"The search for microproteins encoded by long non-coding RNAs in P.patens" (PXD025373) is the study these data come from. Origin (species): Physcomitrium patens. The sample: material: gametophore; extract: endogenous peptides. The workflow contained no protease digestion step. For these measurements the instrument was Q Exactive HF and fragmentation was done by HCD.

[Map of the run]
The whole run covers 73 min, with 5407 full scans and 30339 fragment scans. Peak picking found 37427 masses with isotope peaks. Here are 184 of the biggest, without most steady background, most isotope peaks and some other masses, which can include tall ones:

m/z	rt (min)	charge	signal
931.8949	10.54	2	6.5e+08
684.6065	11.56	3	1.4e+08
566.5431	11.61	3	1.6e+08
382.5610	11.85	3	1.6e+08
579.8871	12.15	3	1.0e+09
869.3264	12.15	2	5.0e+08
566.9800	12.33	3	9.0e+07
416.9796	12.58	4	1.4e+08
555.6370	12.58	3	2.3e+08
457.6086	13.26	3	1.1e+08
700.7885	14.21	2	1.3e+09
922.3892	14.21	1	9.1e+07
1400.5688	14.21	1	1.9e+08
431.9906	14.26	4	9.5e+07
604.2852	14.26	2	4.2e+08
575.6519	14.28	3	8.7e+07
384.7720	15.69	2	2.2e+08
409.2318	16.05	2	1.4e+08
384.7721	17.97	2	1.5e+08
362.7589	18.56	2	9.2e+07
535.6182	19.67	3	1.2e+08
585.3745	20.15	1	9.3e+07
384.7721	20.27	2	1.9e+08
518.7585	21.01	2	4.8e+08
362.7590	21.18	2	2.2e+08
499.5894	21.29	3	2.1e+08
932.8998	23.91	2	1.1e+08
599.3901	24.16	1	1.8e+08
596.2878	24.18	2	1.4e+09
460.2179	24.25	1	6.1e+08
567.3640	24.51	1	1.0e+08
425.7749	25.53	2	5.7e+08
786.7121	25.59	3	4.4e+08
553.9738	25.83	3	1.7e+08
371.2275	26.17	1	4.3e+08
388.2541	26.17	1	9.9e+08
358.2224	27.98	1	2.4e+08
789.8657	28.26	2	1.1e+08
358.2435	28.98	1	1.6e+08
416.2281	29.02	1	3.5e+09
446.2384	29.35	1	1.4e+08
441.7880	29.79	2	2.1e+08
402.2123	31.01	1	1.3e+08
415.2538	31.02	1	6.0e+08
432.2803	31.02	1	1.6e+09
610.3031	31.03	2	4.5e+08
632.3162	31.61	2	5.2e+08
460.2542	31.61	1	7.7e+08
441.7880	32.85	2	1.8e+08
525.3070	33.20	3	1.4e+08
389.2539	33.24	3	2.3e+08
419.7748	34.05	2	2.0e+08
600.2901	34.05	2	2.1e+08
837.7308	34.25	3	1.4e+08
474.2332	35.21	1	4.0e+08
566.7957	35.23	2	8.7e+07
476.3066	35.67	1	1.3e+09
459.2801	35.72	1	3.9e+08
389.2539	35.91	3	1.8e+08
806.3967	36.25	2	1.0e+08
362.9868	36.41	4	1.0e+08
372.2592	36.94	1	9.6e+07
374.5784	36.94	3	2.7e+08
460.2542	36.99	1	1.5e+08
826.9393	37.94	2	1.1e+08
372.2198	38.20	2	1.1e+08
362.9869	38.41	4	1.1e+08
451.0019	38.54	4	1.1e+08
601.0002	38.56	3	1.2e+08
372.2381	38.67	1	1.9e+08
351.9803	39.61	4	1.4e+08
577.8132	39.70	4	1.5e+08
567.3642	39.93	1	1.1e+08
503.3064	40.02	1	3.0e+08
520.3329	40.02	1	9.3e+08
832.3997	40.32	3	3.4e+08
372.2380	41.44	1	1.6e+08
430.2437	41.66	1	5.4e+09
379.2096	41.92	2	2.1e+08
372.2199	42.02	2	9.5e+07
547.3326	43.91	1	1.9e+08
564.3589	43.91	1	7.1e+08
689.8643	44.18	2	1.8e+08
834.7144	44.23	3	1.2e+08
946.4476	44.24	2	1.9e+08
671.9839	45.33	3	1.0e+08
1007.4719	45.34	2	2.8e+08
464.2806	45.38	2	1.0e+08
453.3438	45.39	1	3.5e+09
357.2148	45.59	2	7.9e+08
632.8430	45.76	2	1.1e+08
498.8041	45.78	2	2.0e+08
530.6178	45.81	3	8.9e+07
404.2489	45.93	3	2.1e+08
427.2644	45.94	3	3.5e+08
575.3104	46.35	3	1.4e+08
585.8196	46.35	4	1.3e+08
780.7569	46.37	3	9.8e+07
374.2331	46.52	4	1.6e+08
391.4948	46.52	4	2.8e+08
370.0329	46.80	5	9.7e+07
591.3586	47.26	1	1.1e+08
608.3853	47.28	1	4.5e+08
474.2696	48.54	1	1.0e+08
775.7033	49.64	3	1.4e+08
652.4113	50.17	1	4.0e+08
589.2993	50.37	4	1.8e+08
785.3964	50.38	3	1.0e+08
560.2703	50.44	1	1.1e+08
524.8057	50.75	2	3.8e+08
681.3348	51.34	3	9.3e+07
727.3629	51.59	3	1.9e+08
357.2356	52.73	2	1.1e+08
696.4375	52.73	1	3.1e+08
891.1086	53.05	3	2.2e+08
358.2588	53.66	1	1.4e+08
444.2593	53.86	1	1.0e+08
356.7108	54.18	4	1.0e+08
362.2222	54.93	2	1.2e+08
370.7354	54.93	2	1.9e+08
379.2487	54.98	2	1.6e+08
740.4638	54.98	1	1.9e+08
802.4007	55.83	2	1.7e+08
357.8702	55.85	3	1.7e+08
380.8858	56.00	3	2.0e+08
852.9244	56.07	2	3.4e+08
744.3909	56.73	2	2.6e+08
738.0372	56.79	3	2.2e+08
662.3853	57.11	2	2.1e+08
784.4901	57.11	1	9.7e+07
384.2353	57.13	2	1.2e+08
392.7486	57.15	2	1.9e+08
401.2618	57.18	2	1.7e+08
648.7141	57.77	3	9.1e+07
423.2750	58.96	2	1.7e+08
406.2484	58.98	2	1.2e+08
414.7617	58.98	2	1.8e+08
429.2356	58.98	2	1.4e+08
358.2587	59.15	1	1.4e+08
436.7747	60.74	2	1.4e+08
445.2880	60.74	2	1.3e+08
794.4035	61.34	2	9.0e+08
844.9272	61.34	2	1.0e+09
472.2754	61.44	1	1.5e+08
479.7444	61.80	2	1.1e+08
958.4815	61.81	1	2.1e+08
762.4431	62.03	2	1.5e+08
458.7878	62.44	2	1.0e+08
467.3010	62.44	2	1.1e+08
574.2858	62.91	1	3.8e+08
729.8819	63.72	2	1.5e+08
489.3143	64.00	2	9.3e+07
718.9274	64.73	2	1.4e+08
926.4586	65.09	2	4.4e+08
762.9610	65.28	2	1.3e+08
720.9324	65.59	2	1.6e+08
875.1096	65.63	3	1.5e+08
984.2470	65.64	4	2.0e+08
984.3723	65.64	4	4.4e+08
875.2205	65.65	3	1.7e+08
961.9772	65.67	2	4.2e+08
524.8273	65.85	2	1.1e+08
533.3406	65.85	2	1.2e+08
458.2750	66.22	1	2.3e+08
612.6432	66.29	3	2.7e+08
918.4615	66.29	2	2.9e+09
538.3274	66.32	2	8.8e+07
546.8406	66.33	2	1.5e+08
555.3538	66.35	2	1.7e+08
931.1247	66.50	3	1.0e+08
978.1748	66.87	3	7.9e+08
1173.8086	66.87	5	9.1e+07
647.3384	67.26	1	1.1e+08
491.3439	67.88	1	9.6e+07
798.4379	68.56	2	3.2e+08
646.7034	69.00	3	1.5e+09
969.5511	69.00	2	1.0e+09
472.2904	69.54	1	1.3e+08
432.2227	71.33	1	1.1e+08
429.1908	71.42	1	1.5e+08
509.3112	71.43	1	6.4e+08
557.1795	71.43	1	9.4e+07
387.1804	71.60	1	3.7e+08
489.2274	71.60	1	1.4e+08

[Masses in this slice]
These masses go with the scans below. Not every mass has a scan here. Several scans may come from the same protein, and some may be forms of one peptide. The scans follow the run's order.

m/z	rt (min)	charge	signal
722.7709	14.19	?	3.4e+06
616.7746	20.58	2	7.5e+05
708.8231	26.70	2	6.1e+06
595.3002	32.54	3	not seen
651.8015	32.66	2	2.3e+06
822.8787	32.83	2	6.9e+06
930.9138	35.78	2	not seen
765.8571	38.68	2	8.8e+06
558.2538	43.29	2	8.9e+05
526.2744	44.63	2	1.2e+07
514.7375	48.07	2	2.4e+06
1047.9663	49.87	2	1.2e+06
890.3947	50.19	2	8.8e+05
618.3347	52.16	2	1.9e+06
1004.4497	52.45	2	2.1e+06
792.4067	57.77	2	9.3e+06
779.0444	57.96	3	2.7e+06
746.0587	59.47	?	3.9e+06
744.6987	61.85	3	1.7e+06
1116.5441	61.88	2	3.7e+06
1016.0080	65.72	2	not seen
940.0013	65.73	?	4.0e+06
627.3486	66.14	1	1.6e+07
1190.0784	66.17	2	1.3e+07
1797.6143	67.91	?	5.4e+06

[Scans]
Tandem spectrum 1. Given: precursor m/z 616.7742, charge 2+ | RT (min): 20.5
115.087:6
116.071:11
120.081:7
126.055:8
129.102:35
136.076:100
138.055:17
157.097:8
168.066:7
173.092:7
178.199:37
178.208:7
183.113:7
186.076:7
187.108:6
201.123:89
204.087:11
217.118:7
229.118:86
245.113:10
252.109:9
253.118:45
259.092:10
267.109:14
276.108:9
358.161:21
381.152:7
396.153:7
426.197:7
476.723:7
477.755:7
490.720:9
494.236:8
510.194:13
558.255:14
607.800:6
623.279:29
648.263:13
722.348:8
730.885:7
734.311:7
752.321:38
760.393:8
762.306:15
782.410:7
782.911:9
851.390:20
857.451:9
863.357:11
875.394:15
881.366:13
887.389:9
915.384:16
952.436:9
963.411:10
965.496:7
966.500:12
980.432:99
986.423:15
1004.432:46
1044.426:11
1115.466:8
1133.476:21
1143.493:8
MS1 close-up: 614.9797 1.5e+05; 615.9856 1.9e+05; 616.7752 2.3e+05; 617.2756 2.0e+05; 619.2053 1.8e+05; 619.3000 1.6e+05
Peak labels:
- immonium Y, 136.076
- b8, 980.432
- a2, 201.123
- b2, 229.118
- y8, 1004.432
- y2, 253.118
- y9, 1133.476
- b3, 358.161
- b7, 851.390
- y8-H2O, 986.423
- y7, 875.394
- y6, 762.306
- internal HE, 267.109
- internal NHEE, 510.194
- y5, 648.263
- internal EE, 259.092
- b8-NH3, 963.411
- a8, 952.436
- internal NH, 252.109
- b8++, 490.720
- b6, 722.348
- b9, 1143.493
- y9-H2O, 1115.466
- internal EINH, 494.236
- internal HEE, 396.153
- b7++, 426.197
- internal NHE, 381.152
Best match: VEEINHEEYA (99%)

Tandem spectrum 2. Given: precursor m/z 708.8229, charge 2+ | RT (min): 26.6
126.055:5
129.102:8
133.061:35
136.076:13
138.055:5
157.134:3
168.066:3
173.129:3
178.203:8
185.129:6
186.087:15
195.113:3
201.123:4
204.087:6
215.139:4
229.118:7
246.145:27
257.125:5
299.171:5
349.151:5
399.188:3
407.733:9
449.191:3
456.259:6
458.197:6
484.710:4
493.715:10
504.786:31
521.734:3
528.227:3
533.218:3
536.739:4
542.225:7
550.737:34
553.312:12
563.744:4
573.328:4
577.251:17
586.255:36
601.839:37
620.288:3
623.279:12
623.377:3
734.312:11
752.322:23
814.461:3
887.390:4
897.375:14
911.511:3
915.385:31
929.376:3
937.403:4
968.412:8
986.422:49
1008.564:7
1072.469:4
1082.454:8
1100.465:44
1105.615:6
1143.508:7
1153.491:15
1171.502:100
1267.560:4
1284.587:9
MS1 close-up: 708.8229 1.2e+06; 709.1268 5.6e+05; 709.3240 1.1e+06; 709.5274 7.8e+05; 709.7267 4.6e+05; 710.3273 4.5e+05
Peak labels:
- b10, 1171.502
- b8, 986.422
- b9, 1100.465
- b10++, 586.255
- y1, 133.061
- b9++, 550.737
- b7, 915.385
- y2, 246.145
- b6, 752.322
- b10-H2O++, 577.251
- b10-H2O, 1153.491
- internal AN, 186.087
- b7-H2O, 897.375
- immonium Y, 136.076
- b5, 623.279
- b6-H2O, 734.312
- b8++, 493.715
- b11, 1284.587
- b8-H2O, 968.412
- b9-H2O, 1082.454
- b9-NH3++, 542.225
- a10, 1143.508
- y2-NH3, 229.118
- b7++, 458.197
- internal AL, 185.129
- internal YAN, 349.151
- internal ANA, 257.125
- y3-H2O, 299.171
- a9, 1072.469
- b8-H2O++, 484.710
- a7, 887.390
- a2, 215.139
- b11-NH3, 1267.560
- internal AL-CO, 157.134
- b7-H2O++, 449.191
- y9-H2O++, 521.734
Best match: EINHEEYANALN (99%)

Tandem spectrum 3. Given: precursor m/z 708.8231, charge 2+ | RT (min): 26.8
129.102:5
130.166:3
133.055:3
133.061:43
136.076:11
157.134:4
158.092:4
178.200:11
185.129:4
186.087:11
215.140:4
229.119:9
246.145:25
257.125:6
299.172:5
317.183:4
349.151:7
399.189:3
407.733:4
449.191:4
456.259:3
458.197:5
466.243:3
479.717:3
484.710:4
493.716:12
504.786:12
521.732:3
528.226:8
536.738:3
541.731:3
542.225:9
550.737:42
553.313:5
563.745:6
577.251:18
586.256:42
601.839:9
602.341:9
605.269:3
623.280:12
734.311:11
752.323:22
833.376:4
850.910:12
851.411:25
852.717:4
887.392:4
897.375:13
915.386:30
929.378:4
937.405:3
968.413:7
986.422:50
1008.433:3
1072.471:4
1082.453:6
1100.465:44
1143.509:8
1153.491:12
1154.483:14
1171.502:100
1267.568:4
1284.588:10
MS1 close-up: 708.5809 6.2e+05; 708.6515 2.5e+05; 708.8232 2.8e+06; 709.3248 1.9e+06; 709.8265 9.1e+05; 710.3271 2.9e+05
Same precursor as scan 2 and at about the same time. The peaks in common include that scan's b8++, b9, b9++, b10, b10++, b11, y1 and y2.
Peak labels:
- b10, 1171.502
- b8, 986.422
- b9, 1100.465
- y1, 133.061
- b10++, 586.256
- b9++, 550.737
- b7, 915.386
- y2, 246.145
- b6, 752.323
- b10-H2O++, 577.251
- b10-NH3, 1154.483
- b7-H2O, 897.375
- b10-H2O, 1153.491
- b8++, 493.716
- b5, 623.280
- b6-H2O, 734.311
- internal AN, 186.087
- immonium Y, 136.076
- b11, 1284.588
- b9-NH3++, 542.225
- y2-NH3, 229.119
- a10, 1143.509
- b8-H2O, 968.413
- internal YAN, 349.151
- b9-H2O, 1082.453
- internal ANA, 257.125
- y3-H2O, 299.172
- b7++, 458.197
- b8-H2O++, 484.710
- internal AL-CO, 157.134
- a7, 887.392
- internal AN-CO, 158.092
- internal AL, 185.129
- b11-NH3, 1267.568
- a2, 215.140
- a9, 1072.471
- b7-H2O++, 449.191
- y3, 317.183
- y9-H2O++, 521.732
- b5-H2O, 605.269
- b9-H2O++, 541.731
Best match: EINHEEYANALN (99%)

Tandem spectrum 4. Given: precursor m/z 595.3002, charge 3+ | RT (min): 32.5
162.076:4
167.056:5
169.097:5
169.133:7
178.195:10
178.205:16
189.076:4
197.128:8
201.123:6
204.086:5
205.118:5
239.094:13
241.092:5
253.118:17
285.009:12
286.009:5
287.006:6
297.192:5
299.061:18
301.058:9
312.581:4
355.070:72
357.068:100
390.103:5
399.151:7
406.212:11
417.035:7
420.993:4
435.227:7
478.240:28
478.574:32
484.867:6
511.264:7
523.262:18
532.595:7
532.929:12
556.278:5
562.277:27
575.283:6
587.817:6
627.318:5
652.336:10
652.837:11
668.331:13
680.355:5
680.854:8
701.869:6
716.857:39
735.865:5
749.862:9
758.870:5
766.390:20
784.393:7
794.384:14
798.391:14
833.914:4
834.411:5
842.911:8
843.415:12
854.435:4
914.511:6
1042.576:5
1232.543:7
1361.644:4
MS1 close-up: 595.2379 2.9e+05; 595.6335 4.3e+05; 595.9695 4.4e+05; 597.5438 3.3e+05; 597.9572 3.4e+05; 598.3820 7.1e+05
Compared with scan 1, the neutral mass is about 551.34 Da heavier. The peaks in common include scan 1's y2. Shifted by that mass, divided by the ion's charge: that scan's b7++ to 701.869 (b13++ here), b8++ to 766.390 (b14++ here).
Peak labels:
- y15+++, 562.277
- b14++, 766.390
- y2, 253.118
- y14++, 794.384
- y15++ M+1, 843.415
- y13-H2O++, 749.862
- b2, 197.128
- y15++, 842.911
- a2, 169.133
- y10, 1232.543
- b13++, 701.869
- y13++, 758.870
- y15-H2O++ M+1, 834.411
- y15-H2O++, 833.914
Best match: VPAGVKVEEINHEEYA (90%)

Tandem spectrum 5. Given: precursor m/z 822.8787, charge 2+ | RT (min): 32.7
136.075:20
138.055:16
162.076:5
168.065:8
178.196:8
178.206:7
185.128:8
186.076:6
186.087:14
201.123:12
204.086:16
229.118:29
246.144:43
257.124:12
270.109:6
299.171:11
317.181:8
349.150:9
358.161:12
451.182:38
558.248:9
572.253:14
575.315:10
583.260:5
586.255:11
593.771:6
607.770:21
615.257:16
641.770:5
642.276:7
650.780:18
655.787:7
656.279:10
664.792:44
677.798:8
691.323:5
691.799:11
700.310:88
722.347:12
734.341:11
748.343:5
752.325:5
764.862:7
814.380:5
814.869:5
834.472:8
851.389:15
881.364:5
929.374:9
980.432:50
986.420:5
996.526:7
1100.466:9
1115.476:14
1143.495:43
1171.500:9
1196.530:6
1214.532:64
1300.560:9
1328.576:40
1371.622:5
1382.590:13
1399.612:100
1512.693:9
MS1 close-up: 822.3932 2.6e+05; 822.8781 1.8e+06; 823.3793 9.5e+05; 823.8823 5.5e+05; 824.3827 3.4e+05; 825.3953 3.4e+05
Against scan 3, the neutral mass is about 228.11 Da heavier. Shared peaks include that scan's y2 and y3. Shifted by that mass, divided by the ion's charge: that scan's b5 to 851.389 (b7 here), b6 to 980.432 (b8 here), b7 to 1143.495 (b9 here), b7++ to 572.253 (b9++ here), b8 to 1214.532 (b10 here).
Peak labels:
- b12, 1399.612
- b12++, 700.310
- b10, 1214.532
- b8, 980.432
- b11++, 664.792
- y2, 246.144
- b9, 1143.495
- b11, 1328.576
- b2, 229.118
- b10++, 607.770
- immonium Y, 136.075
- b7, 851.389
- internal AN, 186.087
- b9++, 572.253
- b12-NH3, 1382.590
- a2, 201.123
- b6, 722.347
- b3, 358.161
- internal ANA, 257.124
- b12-NH3++, 691.799
- y3-H2O, 299.171
- b11-NH3++, 656.279
- internal YAN, 349.150
- b13, 1512.693
- y3, 317.181
- internal AL, 185.128
- b11-H2O++, 655.787
- b10-H2O, 1196.530
- a12, 1371.622
- b13-NH3++, 748.343
Best match: VEEINHEEYANALN (99%)

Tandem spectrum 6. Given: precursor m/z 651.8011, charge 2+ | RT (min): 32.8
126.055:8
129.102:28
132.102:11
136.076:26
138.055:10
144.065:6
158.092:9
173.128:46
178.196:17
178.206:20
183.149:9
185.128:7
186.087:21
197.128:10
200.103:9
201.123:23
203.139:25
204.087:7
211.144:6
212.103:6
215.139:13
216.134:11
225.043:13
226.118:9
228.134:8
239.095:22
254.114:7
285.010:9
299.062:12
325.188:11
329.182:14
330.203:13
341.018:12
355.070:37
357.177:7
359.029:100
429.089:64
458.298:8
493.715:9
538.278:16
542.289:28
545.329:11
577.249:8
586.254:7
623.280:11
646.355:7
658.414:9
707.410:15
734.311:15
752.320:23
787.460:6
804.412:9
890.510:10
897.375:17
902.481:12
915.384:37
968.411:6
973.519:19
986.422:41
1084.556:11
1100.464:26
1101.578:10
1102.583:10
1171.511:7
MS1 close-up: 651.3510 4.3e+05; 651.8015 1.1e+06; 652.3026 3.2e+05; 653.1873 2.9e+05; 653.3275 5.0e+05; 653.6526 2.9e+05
Relative to scan 2, the neutral mass is about 114.04 Da lighter. Recurring here: scan 2's b5, b6, b7, b8, b8++, b9, b10 and b10++. Shifted by that mass: that scan's y2 to 132.102 (y1 here).
Peak labels:
- b8, 986.422
- b7, 915.384
- b9, 1100.464
- immonium Y, 136.076
- y2, 203.139
- b6, 752.320
- b7-H2O, 897.375
- b6-H2O, 734.311
- a3, 329.182
- a2, 215.139
- b5, 623.280
- y1, 132.102
- b8++, 493.715
- b10-H2O++, 577.249
- b10, 1171.511
- b3, 357.177
- y2-H2O, 185.128
- b10++, 586.254
- b8-H2O, 968.411
Best match: EINHEEYANAL (98%)

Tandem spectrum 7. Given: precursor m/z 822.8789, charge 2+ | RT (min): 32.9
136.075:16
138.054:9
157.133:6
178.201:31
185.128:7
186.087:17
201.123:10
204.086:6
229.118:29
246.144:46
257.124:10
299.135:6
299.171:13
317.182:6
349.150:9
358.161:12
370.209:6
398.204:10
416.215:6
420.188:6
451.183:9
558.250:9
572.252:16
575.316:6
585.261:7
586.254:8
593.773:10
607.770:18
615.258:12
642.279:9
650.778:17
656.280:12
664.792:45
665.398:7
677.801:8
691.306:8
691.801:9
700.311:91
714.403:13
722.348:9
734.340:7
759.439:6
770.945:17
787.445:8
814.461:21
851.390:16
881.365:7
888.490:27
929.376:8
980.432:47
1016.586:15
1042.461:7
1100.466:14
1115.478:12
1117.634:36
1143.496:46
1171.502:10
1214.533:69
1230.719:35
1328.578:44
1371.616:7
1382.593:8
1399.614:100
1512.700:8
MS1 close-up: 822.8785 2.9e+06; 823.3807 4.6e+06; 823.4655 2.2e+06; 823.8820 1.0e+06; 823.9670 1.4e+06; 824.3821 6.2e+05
Same precursor as scan 5 and at about the same time. Shared peaks include scan 5's b10++, b11, b11++, b12, b12++, b13, y2 and y3.
Peak labels:
- b12, 1399.614
- b12++, 700.311
- b10, 1214.533
- b8, 980.432
- y2, 246.144
- b9, 1143.496
- b11++, 664.792
- b11, 1328.578
- b2, 229.118
- b10++, 607.770
- internal AN, 186.087
- immonium Y, 136.075
- b7, 851.390
- b9++, 572.252
- y3-H2O, 299.171
- b3, 358.161
- b11-NH3++, 656.280
- a2, 201.123
- internal ANA, 257.124
- b12-NH3++, 691.801
- b6, 722.348
- internal YAN, 349.150
- b12-NH3, 1382.593
- b13, 1512.700
- b12-H2O++, 691.306
- a12, 1371.616
- y9-H2O, 1042.461
- internal AL, 185.128
- internal ANAL, 370.209
- internal YANA, 420.188
- internal AL-CO, 157.133
- y3, 317.182
Best match: VEEINHEEYANALN (99%)
Further peaks fit a co-eluting peptide: GASTVLTKTQNIGRIS, 2+, precursor 823.47. Ions: b5 416.215, y7 787.445, y8 888.490, y9 1016.586, y10 1117.634, y11 1230.719

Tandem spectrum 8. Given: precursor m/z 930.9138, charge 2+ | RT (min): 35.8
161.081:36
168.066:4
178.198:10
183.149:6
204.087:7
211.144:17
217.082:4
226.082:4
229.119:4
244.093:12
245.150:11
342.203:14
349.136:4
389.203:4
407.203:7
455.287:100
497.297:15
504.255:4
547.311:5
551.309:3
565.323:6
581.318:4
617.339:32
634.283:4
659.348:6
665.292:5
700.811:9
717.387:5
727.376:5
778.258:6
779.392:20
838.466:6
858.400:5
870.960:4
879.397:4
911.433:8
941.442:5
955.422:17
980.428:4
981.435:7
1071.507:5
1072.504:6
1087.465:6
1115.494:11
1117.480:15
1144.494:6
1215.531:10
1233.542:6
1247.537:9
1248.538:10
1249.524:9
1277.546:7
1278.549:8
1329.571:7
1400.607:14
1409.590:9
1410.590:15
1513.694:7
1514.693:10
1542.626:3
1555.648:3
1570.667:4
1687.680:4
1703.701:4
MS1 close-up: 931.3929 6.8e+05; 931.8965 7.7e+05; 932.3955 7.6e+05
Peak labels:
- y2-H2O, 217.082
- b2, 229.119
- y3, 349.136
- b8, 980.428
Best match: VEEINHEEYANALNES (60%)

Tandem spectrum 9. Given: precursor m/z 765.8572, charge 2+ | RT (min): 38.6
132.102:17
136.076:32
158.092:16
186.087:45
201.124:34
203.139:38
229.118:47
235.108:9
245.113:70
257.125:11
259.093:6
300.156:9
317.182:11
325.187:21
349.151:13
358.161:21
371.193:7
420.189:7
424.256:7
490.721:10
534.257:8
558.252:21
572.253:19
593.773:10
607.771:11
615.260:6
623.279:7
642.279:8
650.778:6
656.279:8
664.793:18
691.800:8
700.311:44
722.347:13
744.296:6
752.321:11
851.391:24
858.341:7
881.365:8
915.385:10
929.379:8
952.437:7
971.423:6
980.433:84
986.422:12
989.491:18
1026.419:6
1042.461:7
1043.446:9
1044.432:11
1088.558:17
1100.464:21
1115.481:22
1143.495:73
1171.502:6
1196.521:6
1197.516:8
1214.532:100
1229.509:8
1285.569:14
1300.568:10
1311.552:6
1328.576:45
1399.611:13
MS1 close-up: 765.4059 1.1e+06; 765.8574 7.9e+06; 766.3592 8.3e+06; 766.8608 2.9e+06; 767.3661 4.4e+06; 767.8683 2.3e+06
Against scan 5, the neutral mass is about 114.04 Da lighter. Shared peaks include that scan's b9, b9++, b10, b10++, b11, b11++, b12 and b12++. Shifted by that mass: that scan's y2 to 132.102 (y1 here), y3 to 203.139 (y2 here).
Peak labels:
- b10, 1214.532
- b8, 980.433
- b9, 1143.495
- b2, 229.118
- b11, 1328.576
- internal AN, 186.087
- b12++, 700.311
- y2, 203.139
- a2, 201.124
- immonium Y, 136.076
- b7, 851.391
- b3, 358.161
- b9++, 572.253
- b11++, 664.793
- y1, 132.102
- internal AN-CO, 158.092
- y11-NH3, 1285.569
- b6, 722.347
- b12, 1399.611
- internal YAN, 349.151
- b10++, 607.771
- internal ANA, 257.125
- y3, 317.182
- b8++, 490.721
- y3-NH3, 300.156
- y9-NH3, 1043.446
- internal YA, 235.108
- b11-NH3++, 656.279
- b12-NH3++, 691.800
- b10-NH3, 1197.516
- y5-NH3, 534.257
- internal YANA, 420.189
- a8, 952.437
- y9-H2O, 1042.461
- y4-NH3, 371.193
- internal EE, 259.093
- b10-H2O, 1196.521
- b11-NH3, 1311.552
Best match: VEEINHEEYANAL (99%)

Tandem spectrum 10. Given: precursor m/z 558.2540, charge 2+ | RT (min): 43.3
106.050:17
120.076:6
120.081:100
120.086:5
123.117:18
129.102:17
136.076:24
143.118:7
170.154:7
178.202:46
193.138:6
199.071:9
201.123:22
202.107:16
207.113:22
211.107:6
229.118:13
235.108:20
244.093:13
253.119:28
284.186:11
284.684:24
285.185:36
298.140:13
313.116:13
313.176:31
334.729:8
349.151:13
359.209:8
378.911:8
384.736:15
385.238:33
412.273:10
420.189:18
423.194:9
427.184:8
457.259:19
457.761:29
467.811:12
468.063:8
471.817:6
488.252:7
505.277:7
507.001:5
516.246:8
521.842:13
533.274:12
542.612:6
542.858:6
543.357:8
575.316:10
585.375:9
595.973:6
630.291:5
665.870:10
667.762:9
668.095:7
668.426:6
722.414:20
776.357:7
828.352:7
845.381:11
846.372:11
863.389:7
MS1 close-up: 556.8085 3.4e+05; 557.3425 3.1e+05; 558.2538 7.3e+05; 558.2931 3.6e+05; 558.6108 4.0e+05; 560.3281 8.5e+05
Peak labels:
- immonium F, 120.081
- y2, 253.119
- immonium Y, 136.076
- a2, 207.113
- b2, 235.108
- b4, 420.189
- y1, 106.050
- b3, 349.151
- b5, 533.274
- b8-H2O, 845.381
- b5-NH3, 516.246
- b7, 776.357
- a5, 505.277
- b8, 863.389
- b6-NH3, 630.291
Best match: YANALNESFS (98%)

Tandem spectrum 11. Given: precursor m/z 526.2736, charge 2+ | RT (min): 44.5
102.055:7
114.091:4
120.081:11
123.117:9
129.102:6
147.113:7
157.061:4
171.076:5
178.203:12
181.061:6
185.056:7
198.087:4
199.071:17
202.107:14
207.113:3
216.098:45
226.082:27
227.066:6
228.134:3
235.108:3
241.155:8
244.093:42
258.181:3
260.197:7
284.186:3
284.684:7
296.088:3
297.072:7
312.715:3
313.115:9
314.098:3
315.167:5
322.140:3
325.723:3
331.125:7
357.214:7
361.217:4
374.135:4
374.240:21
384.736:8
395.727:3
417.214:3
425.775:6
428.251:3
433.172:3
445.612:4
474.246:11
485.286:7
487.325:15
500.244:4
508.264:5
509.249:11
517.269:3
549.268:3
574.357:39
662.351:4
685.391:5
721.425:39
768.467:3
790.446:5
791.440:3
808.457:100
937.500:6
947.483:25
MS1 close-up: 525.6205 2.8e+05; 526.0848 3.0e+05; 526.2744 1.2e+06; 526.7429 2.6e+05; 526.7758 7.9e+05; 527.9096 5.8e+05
Peak labels:
- y7, 808.457
- a2, 216.098
- b2, 244.093
- y6, 721.425
- y5, 574.357
- b2-H2O, 226.082
- y3, 374.240
- y4, 487.325
- immonium F, 120.081
- b3-H2O, 313.115
- immonium E, 102.055
- b3, 331.125
- y1, 147.113
- y2, 260.197
- y3-NH3, 357.214
- b2-NH3, 227.066
- y1-H2O, 129.102
- y8, 937.500
- internal SIN, 315.167
- y7-H2O, 790.446
- y6++, 361.217
- precursor-H2O++, 517.269
- b3-NH3, 314.098
- internal SF, 235.108
- internal IN, 228.134
- internal SF-CO, 207.113
- y7-H2O++, 395.727
- internal SINL, 428.251
- internal SFS, 322.140
Best match: NESFSINLK (99%)

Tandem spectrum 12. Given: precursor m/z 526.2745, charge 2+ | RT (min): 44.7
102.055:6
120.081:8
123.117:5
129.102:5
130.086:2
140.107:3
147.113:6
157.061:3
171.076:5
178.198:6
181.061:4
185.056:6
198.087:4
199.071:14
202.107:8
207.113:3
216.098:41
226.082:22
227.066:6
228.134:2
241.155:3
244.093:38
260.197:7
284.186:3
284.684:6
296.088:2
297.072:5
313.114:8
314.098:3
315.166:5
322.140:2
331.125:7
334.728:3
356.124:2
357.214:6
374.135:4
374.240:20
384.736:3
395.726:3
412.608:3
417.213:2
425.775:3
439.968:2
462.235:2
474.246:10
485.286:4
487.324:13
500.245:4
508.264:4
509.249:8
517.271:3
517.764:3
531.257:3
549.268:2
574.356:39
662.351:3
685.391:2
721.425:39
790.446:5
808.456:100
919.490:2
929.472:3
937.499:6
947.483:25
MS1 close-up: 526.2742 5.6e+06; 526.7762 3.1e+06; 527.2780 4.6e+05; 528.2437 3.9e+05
The same precursor as scan 11 and at about the same time. Recurring here: scan 11's y1, y2, y3, y4, y5, y6, y7 and y8.
Peak labels:
- y7, 808.456
- a2, 216.098
- y6, 721.425
- y5, 574.356
- b2, 244.093
- b2-H2O, 226.082
- y3, 374.240
- y4, 487.324
- b3-H2O, 313.114
- immonium F, 120.081
- y2, 260.197
- b3, 331.125
- y1, 147.113
- immonium E, 102.055
- y3-NH3, 357.214
- y8, 937.499
- b2-NH3, 227.066
- y7-H2O, 790.446
- y1-H2O, 129.102
- internal SIN, 315.166
- precursor-NH3++, 517.764
- b3-NH3, 314.098
- y7-H2O++, 395.726
- precursor-H2O++, 517.271
- internal SFS, 322.140
- internal IN, 228.134
- internal FSIN, 462.235
- y1-NH3, 130.086
- y8-H2O, 919.490
Best match: NESFSINLK (99%)

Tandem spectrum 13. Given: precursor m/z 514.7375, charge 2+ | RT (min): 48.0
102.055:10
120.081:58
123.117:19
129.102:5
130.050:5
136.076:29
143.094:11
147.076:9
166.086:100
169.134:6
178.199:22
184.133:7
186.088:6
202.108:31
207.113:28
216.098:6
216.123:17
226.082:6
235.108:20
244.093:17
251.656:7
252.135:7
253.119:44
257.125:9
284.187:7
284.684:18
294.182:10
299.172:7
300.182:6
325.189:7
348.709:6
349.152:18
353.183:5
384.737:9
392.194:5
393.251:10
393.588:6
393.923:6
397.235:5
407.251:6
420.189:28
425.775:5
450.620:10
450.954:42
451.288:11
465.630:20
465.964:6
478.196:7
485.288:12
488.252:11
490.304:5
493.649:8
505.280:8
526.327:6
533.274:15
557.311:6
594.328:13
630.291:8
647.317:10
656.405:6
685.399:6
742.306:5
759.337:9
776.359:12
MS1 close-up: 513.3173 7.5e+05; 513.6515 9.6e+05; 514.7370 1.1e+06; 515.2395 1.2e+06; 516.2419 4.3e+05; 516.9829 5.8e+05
Against scan 10, the neutral mass is about 87.03 Da lighter. The peaks in common include that scan's b2, b3, b4, b5 and b7. Moved by the same mass: scan 10's y2 to 166.086 (y1 here).
Peak labels:
- y1, 166.086
- immonium F, 120.081
- y2, 253.119
- immonium Y, 136.076
- a2, 207.113
- b4, 420.189
- b2, 235.108
- b3, 349.152
- internal NE, 244.093
- b5, 533.274
- b7, 776.359
- b6, 647.317
- immonium E, 102.055
- b7-NH3, 759.337
- internal ANA, 257.125
- b6-NH3, 630.291
- a5, 505.280
- internal NAL, 299.172
- y4-H2O, 478.196
- internal NE-H2O, 226.082
- internal NE-CO, 216.098
- internal AN, 186.088
- a4, 392.194
Best match: YANALNESF (98%)

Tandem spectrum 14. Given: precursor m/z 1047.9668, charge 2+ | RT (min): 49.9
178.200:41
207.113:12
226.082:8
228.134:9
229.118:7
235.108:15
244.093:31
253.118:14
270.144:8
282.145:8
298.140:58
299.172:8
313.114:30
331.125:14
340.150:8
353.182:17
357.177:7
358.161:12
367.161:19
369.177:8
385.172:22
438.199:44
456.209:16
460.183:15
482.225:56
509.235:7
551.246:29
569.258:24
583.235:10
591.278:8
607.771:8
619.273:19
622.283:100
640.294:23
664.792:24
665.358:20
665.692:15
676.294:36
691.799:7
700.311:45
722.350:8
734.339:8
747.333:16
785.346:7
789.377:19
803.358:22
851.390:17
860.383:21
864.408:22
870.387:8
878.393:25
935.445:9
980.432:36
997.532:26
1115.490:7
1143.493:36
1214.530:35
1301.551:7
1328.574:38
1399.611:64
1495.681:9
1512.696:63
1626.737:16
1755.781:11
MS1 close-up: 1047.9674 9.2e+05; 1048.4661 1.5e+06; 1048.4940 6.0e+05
Relative to scan 7, this peptide measures about 450.18 Da heavier. Recurring here: scan 7's b9, b10, b10++, b11, b11++, b12, b12++ and b13.
Peak labels:
- b12, 1399.611
- b13, 1512.696
- b12++, 700.311
- b11, 1328.574
- b8, 980.432
- b9, 1143.493
- b10, 1214.530
- internal NES-H2O, 313.114
- b15++, 878.393
- b11++, 664.792
- y15-H2O++, 860.383
- b7, 851.390
- b14, 1626.737
- y2-H2O, 235.108
- internal NES, 331.125
- y2, 253.118
- b3, 358.161
- b15, 1755.781
- y5, 583.235
- b13-NH3, 1495.681
- internal NAL, 299.172
- y3, 340.150
- b6, 722.350
- b10++, 607.771
- internal EIN, 357.177
- y10, 1115.490
- b12-NH3++, 691.799
- b2, 229.118
Best match: VEEINHEEYANALNESFS (99%)

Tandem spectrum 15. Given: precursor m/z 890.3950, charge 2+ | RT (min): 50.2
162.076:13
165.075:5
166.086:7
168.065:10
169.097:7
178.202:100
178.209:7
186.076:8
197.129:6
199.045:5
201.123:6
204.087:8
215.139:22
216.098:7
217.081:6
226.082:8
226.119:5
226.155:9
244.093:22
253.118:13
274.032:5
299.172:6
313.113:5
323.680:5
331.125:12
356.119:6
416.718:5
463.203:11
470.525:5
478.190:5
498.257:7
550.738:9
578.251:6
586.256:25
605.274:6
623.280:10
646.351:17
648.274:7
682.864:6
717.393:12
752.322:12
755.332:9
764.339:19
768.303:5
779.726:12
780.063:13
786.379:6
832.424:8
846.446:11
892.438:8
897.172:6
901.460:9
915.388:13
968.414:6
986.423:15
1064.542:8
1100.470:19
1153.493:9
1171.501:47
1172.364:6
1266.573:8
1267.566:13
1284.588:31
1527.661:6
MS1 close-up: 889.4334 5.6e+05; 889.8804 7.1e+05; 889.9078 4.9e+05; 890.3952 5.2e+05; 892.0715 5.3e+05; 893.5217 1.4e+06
Against scan 3, this peptide measures about 363.14 Da heavier. Shared peaks include scan 3's b6, b7, b8, b9, b9++, b10, b10++ and b11.
Peak labels:
- b10, 1171.501
- b11, 1284.588
- b10++, 586.256
- a2, 215.139
- internal NE, 244.093
- b9, 1100.470
- b13++, 764.339
- b8, 986.423
- y2, 253.118
- b7, 915.388
- b11-NH3, 1267.566
- internal NES, 331.125
- b6, 752.322
- b5, 623.280
- b9++, 550.738
- b10-H2O, 1153.493
- b13-H2O++, 755.332
- b11-H2O, 1266.573
- internal NE-H2O, 226.082
- y1, 166.086
- internal NE-CO, 216.098
- internal ES, 217.081
- internal NAL, 299.172
- b8-H2O, 968.414
- b13, 1527.661
- b5-H2O, 605.274
- internal NES-H2O, 313.113
- y4-H2O, 478.190
Best match: EINHEEYANALNESF (95%)

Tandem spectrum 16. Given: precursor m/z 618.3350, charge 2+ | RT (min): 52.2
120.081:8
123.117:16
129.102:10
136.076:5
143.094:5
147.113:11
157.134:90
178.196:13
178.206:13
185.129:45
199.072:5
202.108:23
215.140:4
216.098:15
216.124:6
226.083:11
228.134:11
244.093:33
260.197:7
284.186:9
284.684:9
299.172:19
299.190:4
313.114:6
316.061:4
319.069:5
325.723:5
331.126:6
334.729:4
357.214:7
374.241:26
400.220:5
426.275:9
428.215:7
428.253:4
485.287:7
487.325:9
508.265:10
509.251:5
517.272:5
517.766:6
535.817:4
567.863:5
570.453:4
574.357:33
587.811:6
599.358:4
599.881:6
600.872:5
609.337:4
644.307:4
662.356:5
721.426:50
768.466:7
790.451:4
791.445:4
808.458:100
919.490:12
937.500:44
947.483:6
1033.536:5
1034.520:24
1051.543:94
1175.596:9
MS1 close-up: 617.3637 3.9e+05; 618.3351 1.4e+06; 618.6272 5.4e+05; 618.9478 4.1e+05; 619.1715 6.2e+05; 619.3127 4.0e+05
Compared with scan 12, this peptide measures about 184.12 Da heavier. Shared peaks include scan 12's y1, y2, y3, y4, y5, y6, y7 and y8. Shifted by that mass: scan 12's b2 to 428.215 (b4 here).
Peak labels:
- y7, 808.458
- y9, 1051.543
- a2, 157.134
- y6, 721.426
- b2, 185.129
- y8, 937.500
- y5, 574.357
- internal NE, 244.093
- y3, 374.241
- y9-NH3, 1034.520
- b3, 299.172
- internal NE-CO, 216.098
- y8-H2O, 919.490
- y1, 147.113
- internal NE-H2O, 226.083
- internal LN, 228.134
- y1-H2O, 129.102
- y4, 487.325
- immonium F, 120.081
- y2, 260.197
- b4, 428.215
- y3-NH3, 357.214
- internal NES-H2O, 313.114
- internal NES, 331.126
- y9-NH3++, 517.766
- y9-H2O++, 517.272
- a4, 400.220
- y9-H2O, 1033.536
- y7-H2O, 790.451
- precursor-H2O++, 609.337
- internal SINL, 428.253
- b6-H2O, 644.307
Best match: ALNESFSINLK (99%)

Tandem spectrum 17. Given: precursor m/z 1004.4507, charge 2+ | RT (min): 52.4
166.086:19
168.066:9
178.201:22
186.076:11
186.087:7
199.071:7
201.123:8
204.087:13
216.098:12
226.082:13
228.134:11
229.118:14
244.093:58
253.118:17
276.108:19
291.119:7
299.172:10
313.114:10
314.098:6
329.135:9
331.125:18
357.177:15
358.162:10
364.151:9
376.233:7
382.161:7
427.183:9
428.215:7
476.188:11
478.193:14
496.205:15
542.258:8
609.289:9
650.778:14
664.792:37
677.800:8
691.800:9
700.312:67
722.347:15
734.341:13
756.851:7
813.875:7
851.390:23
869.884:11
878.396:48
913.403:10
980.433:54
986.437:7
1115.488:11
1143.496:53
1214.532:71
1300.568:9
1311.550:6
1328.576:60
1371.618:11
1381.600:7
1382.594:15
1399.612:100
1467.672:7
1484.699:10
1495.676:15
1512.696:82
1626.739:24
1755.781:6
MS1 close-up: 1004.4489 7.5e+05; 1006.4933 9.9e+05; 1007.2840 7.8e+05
Relative to scan 14, this peptide measures about 87.03 Da lighter. The peaks in common include that scan's b11, b11++, b12, b12++, b13, b14, b15 and b15++. Shifted by that mass: that scan's y2 to 166.086 (y1 here), y3 to 253.118 (y2 here), y5 to 496.205 (y4 here).
Peak labels:
- b12, 1399.612
- b13, 1512.696
- b10, 1214.532
- b12++, 700.312
- b11, 1328.576
- internal NE, 244.093
- b8, 980.433
- b9, 1143.496
- b15++, 878.396
- b11++, 664.792
- b14, 1626.739
- b7, 851.390
- y1, 166.086
- internal NES, 331.125
- y2, 253.118
- b6, 722.347
- b12-NH3, 1382.594
- y4, 496.205
- b13-NH3, 1495.676
- internal EIN, 357.177
- b2, 229.118
- y4-H2O, 478.193
- internal NE-H2O, 226.082
- internal NE-CO, 216.098
- b15-NH3++, 869.884
- a12, 1371.618
- internal IN, 228.134
- a13, 1484.699
- internal NES-H2O, 313.114
- b3, 358.162
- b16-NH3++, 913.403
- internal NAL, 299.172
- y3-H2O, 364.151
- b12-NH3++, 691.800
- y5, 609.289
- a2, 201.123
- y3, 382.161
- internal AN, 186.087
- b12-H2O, 1381.600
- internal ALNE, 428.215
- b13++, 756.851
- b14++, 813.875
- b11-NH3, 1311.550
- b15, 1755.781
Best match: VEEINHEEYANALNESF (99%)

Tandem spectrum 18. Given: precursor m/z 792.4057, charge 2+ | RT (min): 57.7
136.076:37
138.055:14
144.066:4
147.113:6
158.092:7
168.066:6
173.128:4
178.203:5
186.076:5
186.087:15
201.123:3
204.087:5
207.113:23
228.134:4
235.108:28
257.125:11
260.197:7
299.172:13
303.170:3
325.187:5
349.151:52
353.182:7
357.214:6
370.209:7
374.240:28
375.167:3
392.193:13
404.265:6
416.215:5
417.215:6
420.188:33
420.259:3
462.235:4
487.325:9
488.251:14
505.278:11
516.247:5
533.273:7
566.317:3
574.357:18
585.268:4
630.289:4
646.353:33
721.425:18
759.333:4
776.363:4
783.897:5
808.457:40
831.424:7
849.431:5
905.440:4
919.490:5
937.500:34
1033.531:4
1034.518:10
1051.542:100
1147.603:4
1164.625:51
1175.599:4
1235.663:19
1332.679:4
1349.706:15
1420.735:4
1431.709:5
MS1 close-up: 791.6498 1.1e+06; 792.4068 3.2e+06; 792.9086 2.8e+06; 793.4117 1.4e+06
Against scan 16, the neutral mass is about 348.14 Da heavier. Shared peaks include that scan's y2, y3, y4, y5, y6, y7, y8 and y9. Shifted by that mass: that scan's b2 to 533.273 (b5 here), b4 to 776.363 (b7 here).
Peak labels:
- y9, 1051.542
- b3, 349.151
- y10, 1164.625
- y7, 808.457
- immonium Y, 136.076
- y8, 937.500
- b4, 420.188
- y3, 374.240
- b2, 235.108
- a2, 207.113
- y11, 1235.663
- y5, 574.357
- y6, 721.425
- internal AN, 186.087
- y12, 1349.706
- a4, 392.193
- internal NAL, 299.172
- internal ANA, 257.125
- a5, 505.278
- y9-NH3, 1034.518
- y4, 487.325
- internal AN-CO, 158.092
- internal ANAL, 370.209
- b5, 533.273
- y2, 260.197
- y1, 147.113
- y3-NH3, 357.214
- precursor-NH3++, 783.897
- b5-NH3, 516.247
- y8-H2O, 919.490
- y9-H2O, 1033.531
- y10-NH3, 1147.603
- internal SI-CO, 173.128
- b7-NH3, 759.333
- internal LN, 228.134
- internal FSIN, 462.235
- y12-NH3, 1332.679
- b6-NH3, 630.289
- y13, 1420.735
- b7, 776.363
- internal SI, 201.123
Best match: YANALNESFSINLK (99%)

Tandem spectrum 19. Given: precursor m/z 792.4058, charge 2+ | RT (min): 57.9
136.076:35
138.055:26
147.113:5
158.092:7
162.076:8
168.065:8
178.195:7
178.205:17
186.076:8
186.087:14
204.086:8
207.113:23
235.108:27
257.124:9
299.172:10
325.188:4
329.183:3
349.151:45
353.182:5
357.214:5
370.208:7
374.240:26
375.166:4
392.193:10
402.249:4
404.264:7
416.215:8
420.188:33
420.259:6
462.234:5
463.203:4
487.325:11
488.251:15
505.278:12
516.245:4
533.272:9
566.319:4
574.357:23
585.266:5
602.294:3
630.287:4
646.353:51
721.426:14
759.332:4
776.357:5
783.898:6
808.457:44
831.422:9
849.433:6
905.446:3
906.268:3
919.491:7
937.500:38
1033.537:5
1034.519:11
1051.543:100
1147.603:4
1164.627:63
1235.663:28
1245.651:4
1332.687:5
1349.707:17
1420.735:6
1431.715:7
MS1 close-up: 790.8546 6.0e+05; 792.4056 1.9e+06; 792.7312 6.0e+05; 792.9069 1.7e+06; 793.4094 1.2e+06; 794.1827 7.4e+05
The same precursor as scan 18 and at about the same time. Recurring here: scan 18's y6, y7, y8, y9, y10, y11, y12 and y13.
Peak labels:
- y9, 1051.543
- y10, 1164.627
- b3, 349.151
- y7, 808.457
- y8, 937.500
- immonium Y, 136.076
- b4, 420.188
- y11, 1235.663
- b2, 235.108
- y3, 374.240
- a2, 207.113
- y5, 574.357
- y12, 1349.707
- internal AN, 186.087
- y6, 721.426
- a5, 505.278
- y9-NH3, 1034.519
- y4, 487.325
- internal NAL, 299.172
- a4, 392.193
- internal ANA, 257.124
- b5, 533.272
- internal ANAL, 370.208
- y8-H2O, 919.491
- internal AN-CO, 158.092
- precursor-NH3++, 783.898
- y13, 1420.735
- b7, 776.357
- y1, 147.113
- y12-NH3, 1332.687
- y3-NH3, 357.214
- y9-H2O, 1033.537
- internal FSIN, 462.234
- b5-NH3, 516.245
- y10-NH3, 1147.603
- b7-NH3, 759.332
- b6-NH3, 630.287
Best match: YANALNESFSINLK (99%)

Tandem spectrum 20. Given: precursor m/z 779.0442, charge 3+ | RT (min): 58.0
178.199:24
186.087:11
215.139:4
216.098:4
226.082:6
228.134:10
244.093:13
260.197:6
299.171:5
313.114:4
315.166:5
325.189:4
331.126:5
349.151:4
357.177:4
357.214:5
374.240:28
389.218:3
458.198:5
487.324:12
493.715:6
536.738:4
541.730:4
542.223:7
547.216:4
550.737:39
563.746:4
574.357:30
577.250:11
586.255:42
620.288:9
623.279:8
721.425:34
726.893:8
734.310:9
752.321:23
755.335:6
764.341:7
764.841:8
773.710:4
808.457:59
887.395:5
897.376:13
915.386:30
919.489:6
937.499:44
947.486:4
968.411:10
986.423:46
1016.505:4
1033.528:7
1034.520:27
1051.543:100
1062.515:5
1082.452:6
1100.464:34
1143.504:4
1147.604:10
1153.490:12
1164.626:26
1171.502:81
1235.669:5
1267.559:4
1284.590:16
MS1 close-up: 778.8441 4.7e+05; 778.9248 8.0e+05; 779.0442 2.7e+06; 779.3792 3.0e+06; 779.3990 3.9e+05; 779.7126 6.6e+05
Against scan 15, the neutral mass is about 555.34 Da heavier. The peaks in common include scan 15's b7, b8, b9, b9++, b10, b10++, b11 and b13++. Moved by the same mass: scan 15's y1 to 721.425 (y6 here), y2 to 808.457 (y7 here).
Peak labels:
- y9, 1051.543
- b10, 1171.502
- y7, 808.457
- b8, 986.423
- y8, 937.499
- b10++, 586.255
- b9++, 550.737
- b9, 1100.464
- y6, 721.425
- y5, 574.357
- b7, 915.386
- y3, 374.240
- y9-NH3, 1034.520
- y10, 1164.626
- b6, 752.321
- b11, 1284.590
- b7-H2O, 897.376
- internal NE, 244.093
- y4, 487.324
- b10-H2O, 1153.490
- b10-H2O++, 577.250
- internal AN, 186.087
- internal IN, 228.134
- y10-NH3, 1147.604
- b8-H2O, 968.411
- b6-H2O, 734.310
- b13++ M+1, 764.841
- b5, 623.279
- b9-NH3++, 542.223
- y9-H2O, 1033.528
- b13++, 764.341
- b8++, 493.715
- y8-H2O, 919.489
- b9-H2O, 1082.452
- y2, 260.197
- internal NE-H2O, 226.082
- b13-H2O++, 755.335
- a7, 887.395
- y3-NH3, 357.214
- internal NAL, 299.171
- y11, 1235.669
- internal SIN, 315.166
- b7++, 458.198
- internal NES, 331.126
- a2, 215.139
- a10, 1143.504
- internal NE-CO, 216.098
- internal NES-H2O, 313.114
- b9-H2O++, 541.730
- b11-NH3, 1267.559
- internal YAN, 349.151
- b3, 357.177
Best match: EINHEEYANALNESFSINLK (95%)

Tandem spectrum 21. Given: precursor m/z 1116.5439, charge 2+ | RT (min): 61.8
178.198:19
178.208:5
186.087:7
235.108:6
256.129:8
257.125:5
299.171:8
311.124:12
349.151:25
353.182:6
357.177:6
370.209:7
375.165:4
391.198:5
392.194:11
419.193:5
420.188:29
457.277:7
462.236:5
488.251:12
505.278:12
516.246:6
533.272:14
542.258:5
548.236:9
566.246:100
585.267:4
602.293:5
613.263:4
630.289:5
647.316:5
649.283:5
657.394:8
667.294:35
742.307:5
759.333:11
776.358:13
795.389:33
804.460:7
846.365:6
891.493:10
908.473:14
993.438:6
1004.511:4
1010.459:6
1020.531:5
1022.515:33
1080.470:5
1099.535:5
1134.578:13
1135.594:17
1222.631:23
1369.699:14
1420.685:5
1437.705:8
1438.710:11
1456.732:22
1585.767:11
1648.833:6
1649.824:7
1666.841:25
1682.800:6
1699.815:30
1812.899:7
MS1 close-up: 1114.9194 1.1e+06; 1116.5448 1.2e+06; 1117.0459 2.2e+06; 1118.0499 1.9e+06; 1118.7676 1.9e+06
Compared with scan 19, the neutral mass is about 648.28 Da heavier. Shared peaks include scan 19's b2, b3, b4, b5 and b7. Shifted by that mass: scan 19's y1 to 795.389 (y7 here), y3 to 1022.515 (y9 here), y4 to 1135.594 (y10 here), y5 to 1222.631 (y11 here), y6 to 1369.699 (y12 here).
Peak labels:
- y5, 566.246
- y6, 667.294
- y9, 1022.515
- y7, 795.389
- y15, 1699.815
- b4, 420.188
- b15, 1666.841
- b3, 349.151
- y11, 1222.631
- y13, 1456.732
- y10, 1135.594
- y8, 908.473
- y12, 1369.699
- b5, 533.272
- b7, 776.358
- y2, 311.124
- a5, 505.278
- y14, 1585.767
- a4, 392.194
- y13-H2O, 1438.710
- b7-NH3, 759.333
- y5-H2O, 548.236
- internal NAL, 299.171
- internal TPG, 256.129
- b13, 1437.705
- b15-NH3, 1649.824
- internal AN, 186.087
- y16, 1812.899
- internal NLKT, 457.277
- internal ANAL, 370.209
- y15-NH3, 1682.800
- b5-NH3, 516.246
- b8-NH3, 846.365
- b9, 1010.459
- b9-NH3, 993.438
- b2, 235.108
- b15-H2O, 1648.833
- internal LNE, 357.177
- internal ANA, 257.125
- b6-NH3, 630.289
- y6-H2O, 649.283
- internal PGTY, 419.193
- b6, 647.316
- internal FSIN, 462.236
- b10-NH3, 1080.470
- b13-NH3, 1420.685
- y9-H2O, 1004.511
Best match: YANALNESFSINLKTPGTYE (99%)

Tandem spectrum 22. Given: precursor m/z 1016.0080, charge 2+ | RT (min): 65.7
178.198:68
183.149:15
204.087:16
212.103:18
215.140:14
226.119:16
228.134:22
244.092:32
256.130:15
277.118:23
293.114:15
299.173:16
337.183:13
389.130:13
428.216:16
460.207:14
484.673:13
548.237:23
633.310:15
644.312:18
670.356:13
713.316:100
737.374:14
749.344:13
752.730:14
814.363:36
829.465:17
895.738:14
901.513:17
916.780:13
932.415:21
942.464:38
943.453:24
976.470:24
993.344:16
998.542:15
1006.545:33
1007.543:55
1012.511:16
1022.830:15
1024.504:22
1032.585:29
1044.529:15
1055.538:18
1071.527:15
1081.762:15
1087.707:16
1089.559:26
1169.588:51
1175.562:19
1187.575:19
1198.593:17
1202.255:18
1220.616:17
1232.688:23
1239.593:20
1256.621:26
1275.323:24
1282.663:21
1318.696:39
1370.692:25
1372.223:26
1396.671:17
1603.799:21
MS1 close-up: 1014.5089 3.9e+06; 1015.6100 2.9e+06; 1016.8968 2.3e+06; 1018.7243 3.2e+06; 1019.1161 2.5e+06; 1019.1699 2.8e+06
Compared with scan 16, the neutral mass is about 795.35 Da heavier. The peaks in common include scan 16's b3 and b4. Shifted by that mass: that scan's y1 to 942.464 (y8 here), y2 to 1055.538 (y9 here), y3 to 1169.588 (y10 here), y4 to 1282.663 (y11 here), y7 to 1603.799 (y14 here).
Peak labels:
- y6, 713.316
- y10, 1169.588
- b12, 1318.696
- y8, 942.464
- y7, 814.363
- b10, 1089.559
- b9, 976.470
- internal PGTYE, 548.237
- y2-H2O, 277.118
- y11, 1282.663
- y14, 1603.799
- b6-H2O, 644.312
- y9, 1055.538
- b4, 428.216
- b3, 299.173
- b10-H2O, 1071.527
- internal TPG, 256.130
- b7, 749.344
Best match: ALNESFSINLKTPGTYEF (90%)

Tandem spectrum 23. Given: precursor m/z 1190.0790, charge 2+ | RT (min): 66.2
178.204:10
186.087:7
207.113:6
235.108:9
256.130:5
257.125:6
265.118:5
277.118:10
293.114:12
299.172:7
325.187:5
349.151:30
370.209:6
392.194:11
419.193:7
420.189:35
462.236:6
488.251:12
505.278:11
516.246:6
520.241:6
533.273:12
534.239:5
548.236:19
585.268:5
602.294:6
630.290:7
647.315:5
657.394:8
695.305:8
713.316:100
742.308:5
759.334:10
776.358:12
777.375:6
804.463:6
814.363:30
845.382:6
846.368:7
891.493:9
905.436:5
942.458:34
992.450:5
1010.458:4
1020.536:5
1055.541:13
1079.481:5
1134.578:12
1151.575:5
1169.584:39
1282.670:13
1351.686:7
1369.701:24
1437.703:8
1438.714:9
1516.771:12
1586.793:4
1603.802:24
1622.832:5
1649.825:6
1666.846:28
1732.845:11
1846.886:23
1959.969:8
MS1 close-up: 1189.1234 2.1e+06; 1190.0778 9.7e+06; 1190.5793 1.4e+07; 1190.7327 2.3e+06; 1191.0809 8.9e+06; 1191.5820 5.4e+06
Against scan 21, this peptide measures about 147.07 Da heavier. Shared peaks include that scan's b3, b4, b5, b6, b7, b9, b13 and b15. Moved by the same mass: scan 21's y5 to 713.316 (y6 here), y6 to 814.363 (y7 here), y7 to 942.458 (y8 here), y8 to 1055.541 (y9 here), y9 to 1169.584 (y10 here).
Peak labels:
- y6, 713.316
- y10, 1169.584
- b4, 420.189
- y8, 942.458
- y7, 814.363
- b3, 349.151
- b15, 1666.846
- y12, 1369.701
- y14, 1603.802
- y16, 1846.886
- internal PGTYE, 548.236
- y9, 1055.541
- y11, 1282.670
- y13, 1516.771
- b5, 533.273
- internal YE, 293.114
- b7, 776.358
- y15, 1732.845
- a5, 505.278
- a4, 392.194
- y2-H2O, 277.118
- b7-NH3, 759.334
- b13 M+1, 1438.714
- b2, 235.108
- y17, 1959.969
- b13, 1437.703
- y6-H2O, 695.305
- b8-NH3, 846.368
- internal PGTY, 419.193
- internal AN, 186.087
- y12-H2O, 1351.686
- b6-NH3, 630.290
- internal NAL, 299.172
- internal ANA, 257.125
- b5-NH3, 516.246
- b15-NH3, 1649.825
- internal ANAL, 370.209
- b8-H2O, 845.382
- a2, 207.113
- internal FSIN, 462.236
- internal TPG, 256.130
- internal TY, 265.118
- b10-H2O, 1079.481
- b6, 647.315
- b9-H2O, 992.450
- y10-H2O, 1151.575
- b9, 1010.458
Best match: YANALNESFSINLKTPGTYEF (99%)

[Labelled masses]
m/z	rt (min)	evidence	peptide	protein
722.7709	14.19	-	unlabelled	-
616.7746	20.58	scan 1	VEEINHEEYA	Plastocyanin (A9RT82)
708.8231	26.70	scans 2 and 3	EINHEEYANALN	Plastocyanin (A9RT82)
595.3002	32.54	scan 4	VPAGVKVEEINHEEYA	Plastocyanin (A9RT82)
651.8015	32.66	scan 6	EINHEEYANAL	Plastocyanin (A9RT82)
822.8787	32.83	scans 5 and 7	VEEINHEEYANALN	Plastocyanin (A9RT82)
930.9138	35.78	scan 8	VEEINHEEYANALNES (uncertain)	Plastocyanin (A9RT82), if the peptide is right
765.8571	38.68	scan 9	VEEINHEEYANAL	Plastocyanin (A9RT82)
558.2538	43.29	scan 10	YANALNESFS	Plastocyanin (A9RT82)
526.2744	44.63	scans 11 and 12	NESFSINLK	Plastocyanin (A9RT82)
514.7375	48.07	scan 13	YANALNESF	Plastocyanin (A9RT82)
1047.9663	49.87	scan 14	VEEINHEEYANALNESFS	Plastocyanin (A9RT82)
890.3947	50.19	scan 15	EINHEEYANALNESF	Plastocyanin (A9RT82)
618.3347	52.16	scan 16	ALNESFSINLK	Plastocyanin (A9RT82)
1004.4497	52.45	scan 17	VEEINHEEYANALNESF	Plastocyanin (A9RT82)
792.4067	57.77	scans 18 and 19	YANALNESFSINLK	Plastocyanin (A9RT82)
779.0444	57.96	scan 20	EINHEEYANALNESFSINLK	Plastocyanin (A9RT82)
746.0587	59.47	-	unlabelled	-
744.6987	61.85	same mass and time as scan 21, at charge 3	YANALNESFSINLKTPGTYE	Plastocyanin (A9RT82)
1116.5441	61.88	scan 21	YANALNESFSINLKTPGTYE	Plastocyanin (A9RT82)
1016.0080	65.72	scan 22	ALNESFSINLKTPGTYEF	Plastocyanin (A9RT82)
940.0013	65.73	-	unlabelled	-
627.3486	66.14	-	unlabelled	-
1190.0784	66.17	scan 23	YANALNESFSINLKTPGTYEF	Plastocyanin (A9RT82)
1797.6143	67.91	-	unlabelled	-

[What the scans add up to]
- Scans 1, 2, 3, 4, 5, 6, 7, 9, 10, 11, 12, 13, 14, 15, 16, 17, 18, 19, 20, 21, 22 and 23: 18 peptides of Plastocyanin (LOC112274486, A9RT82). These scans cover residues 116-150 of its 167 residues. Scan 8 may belong here too.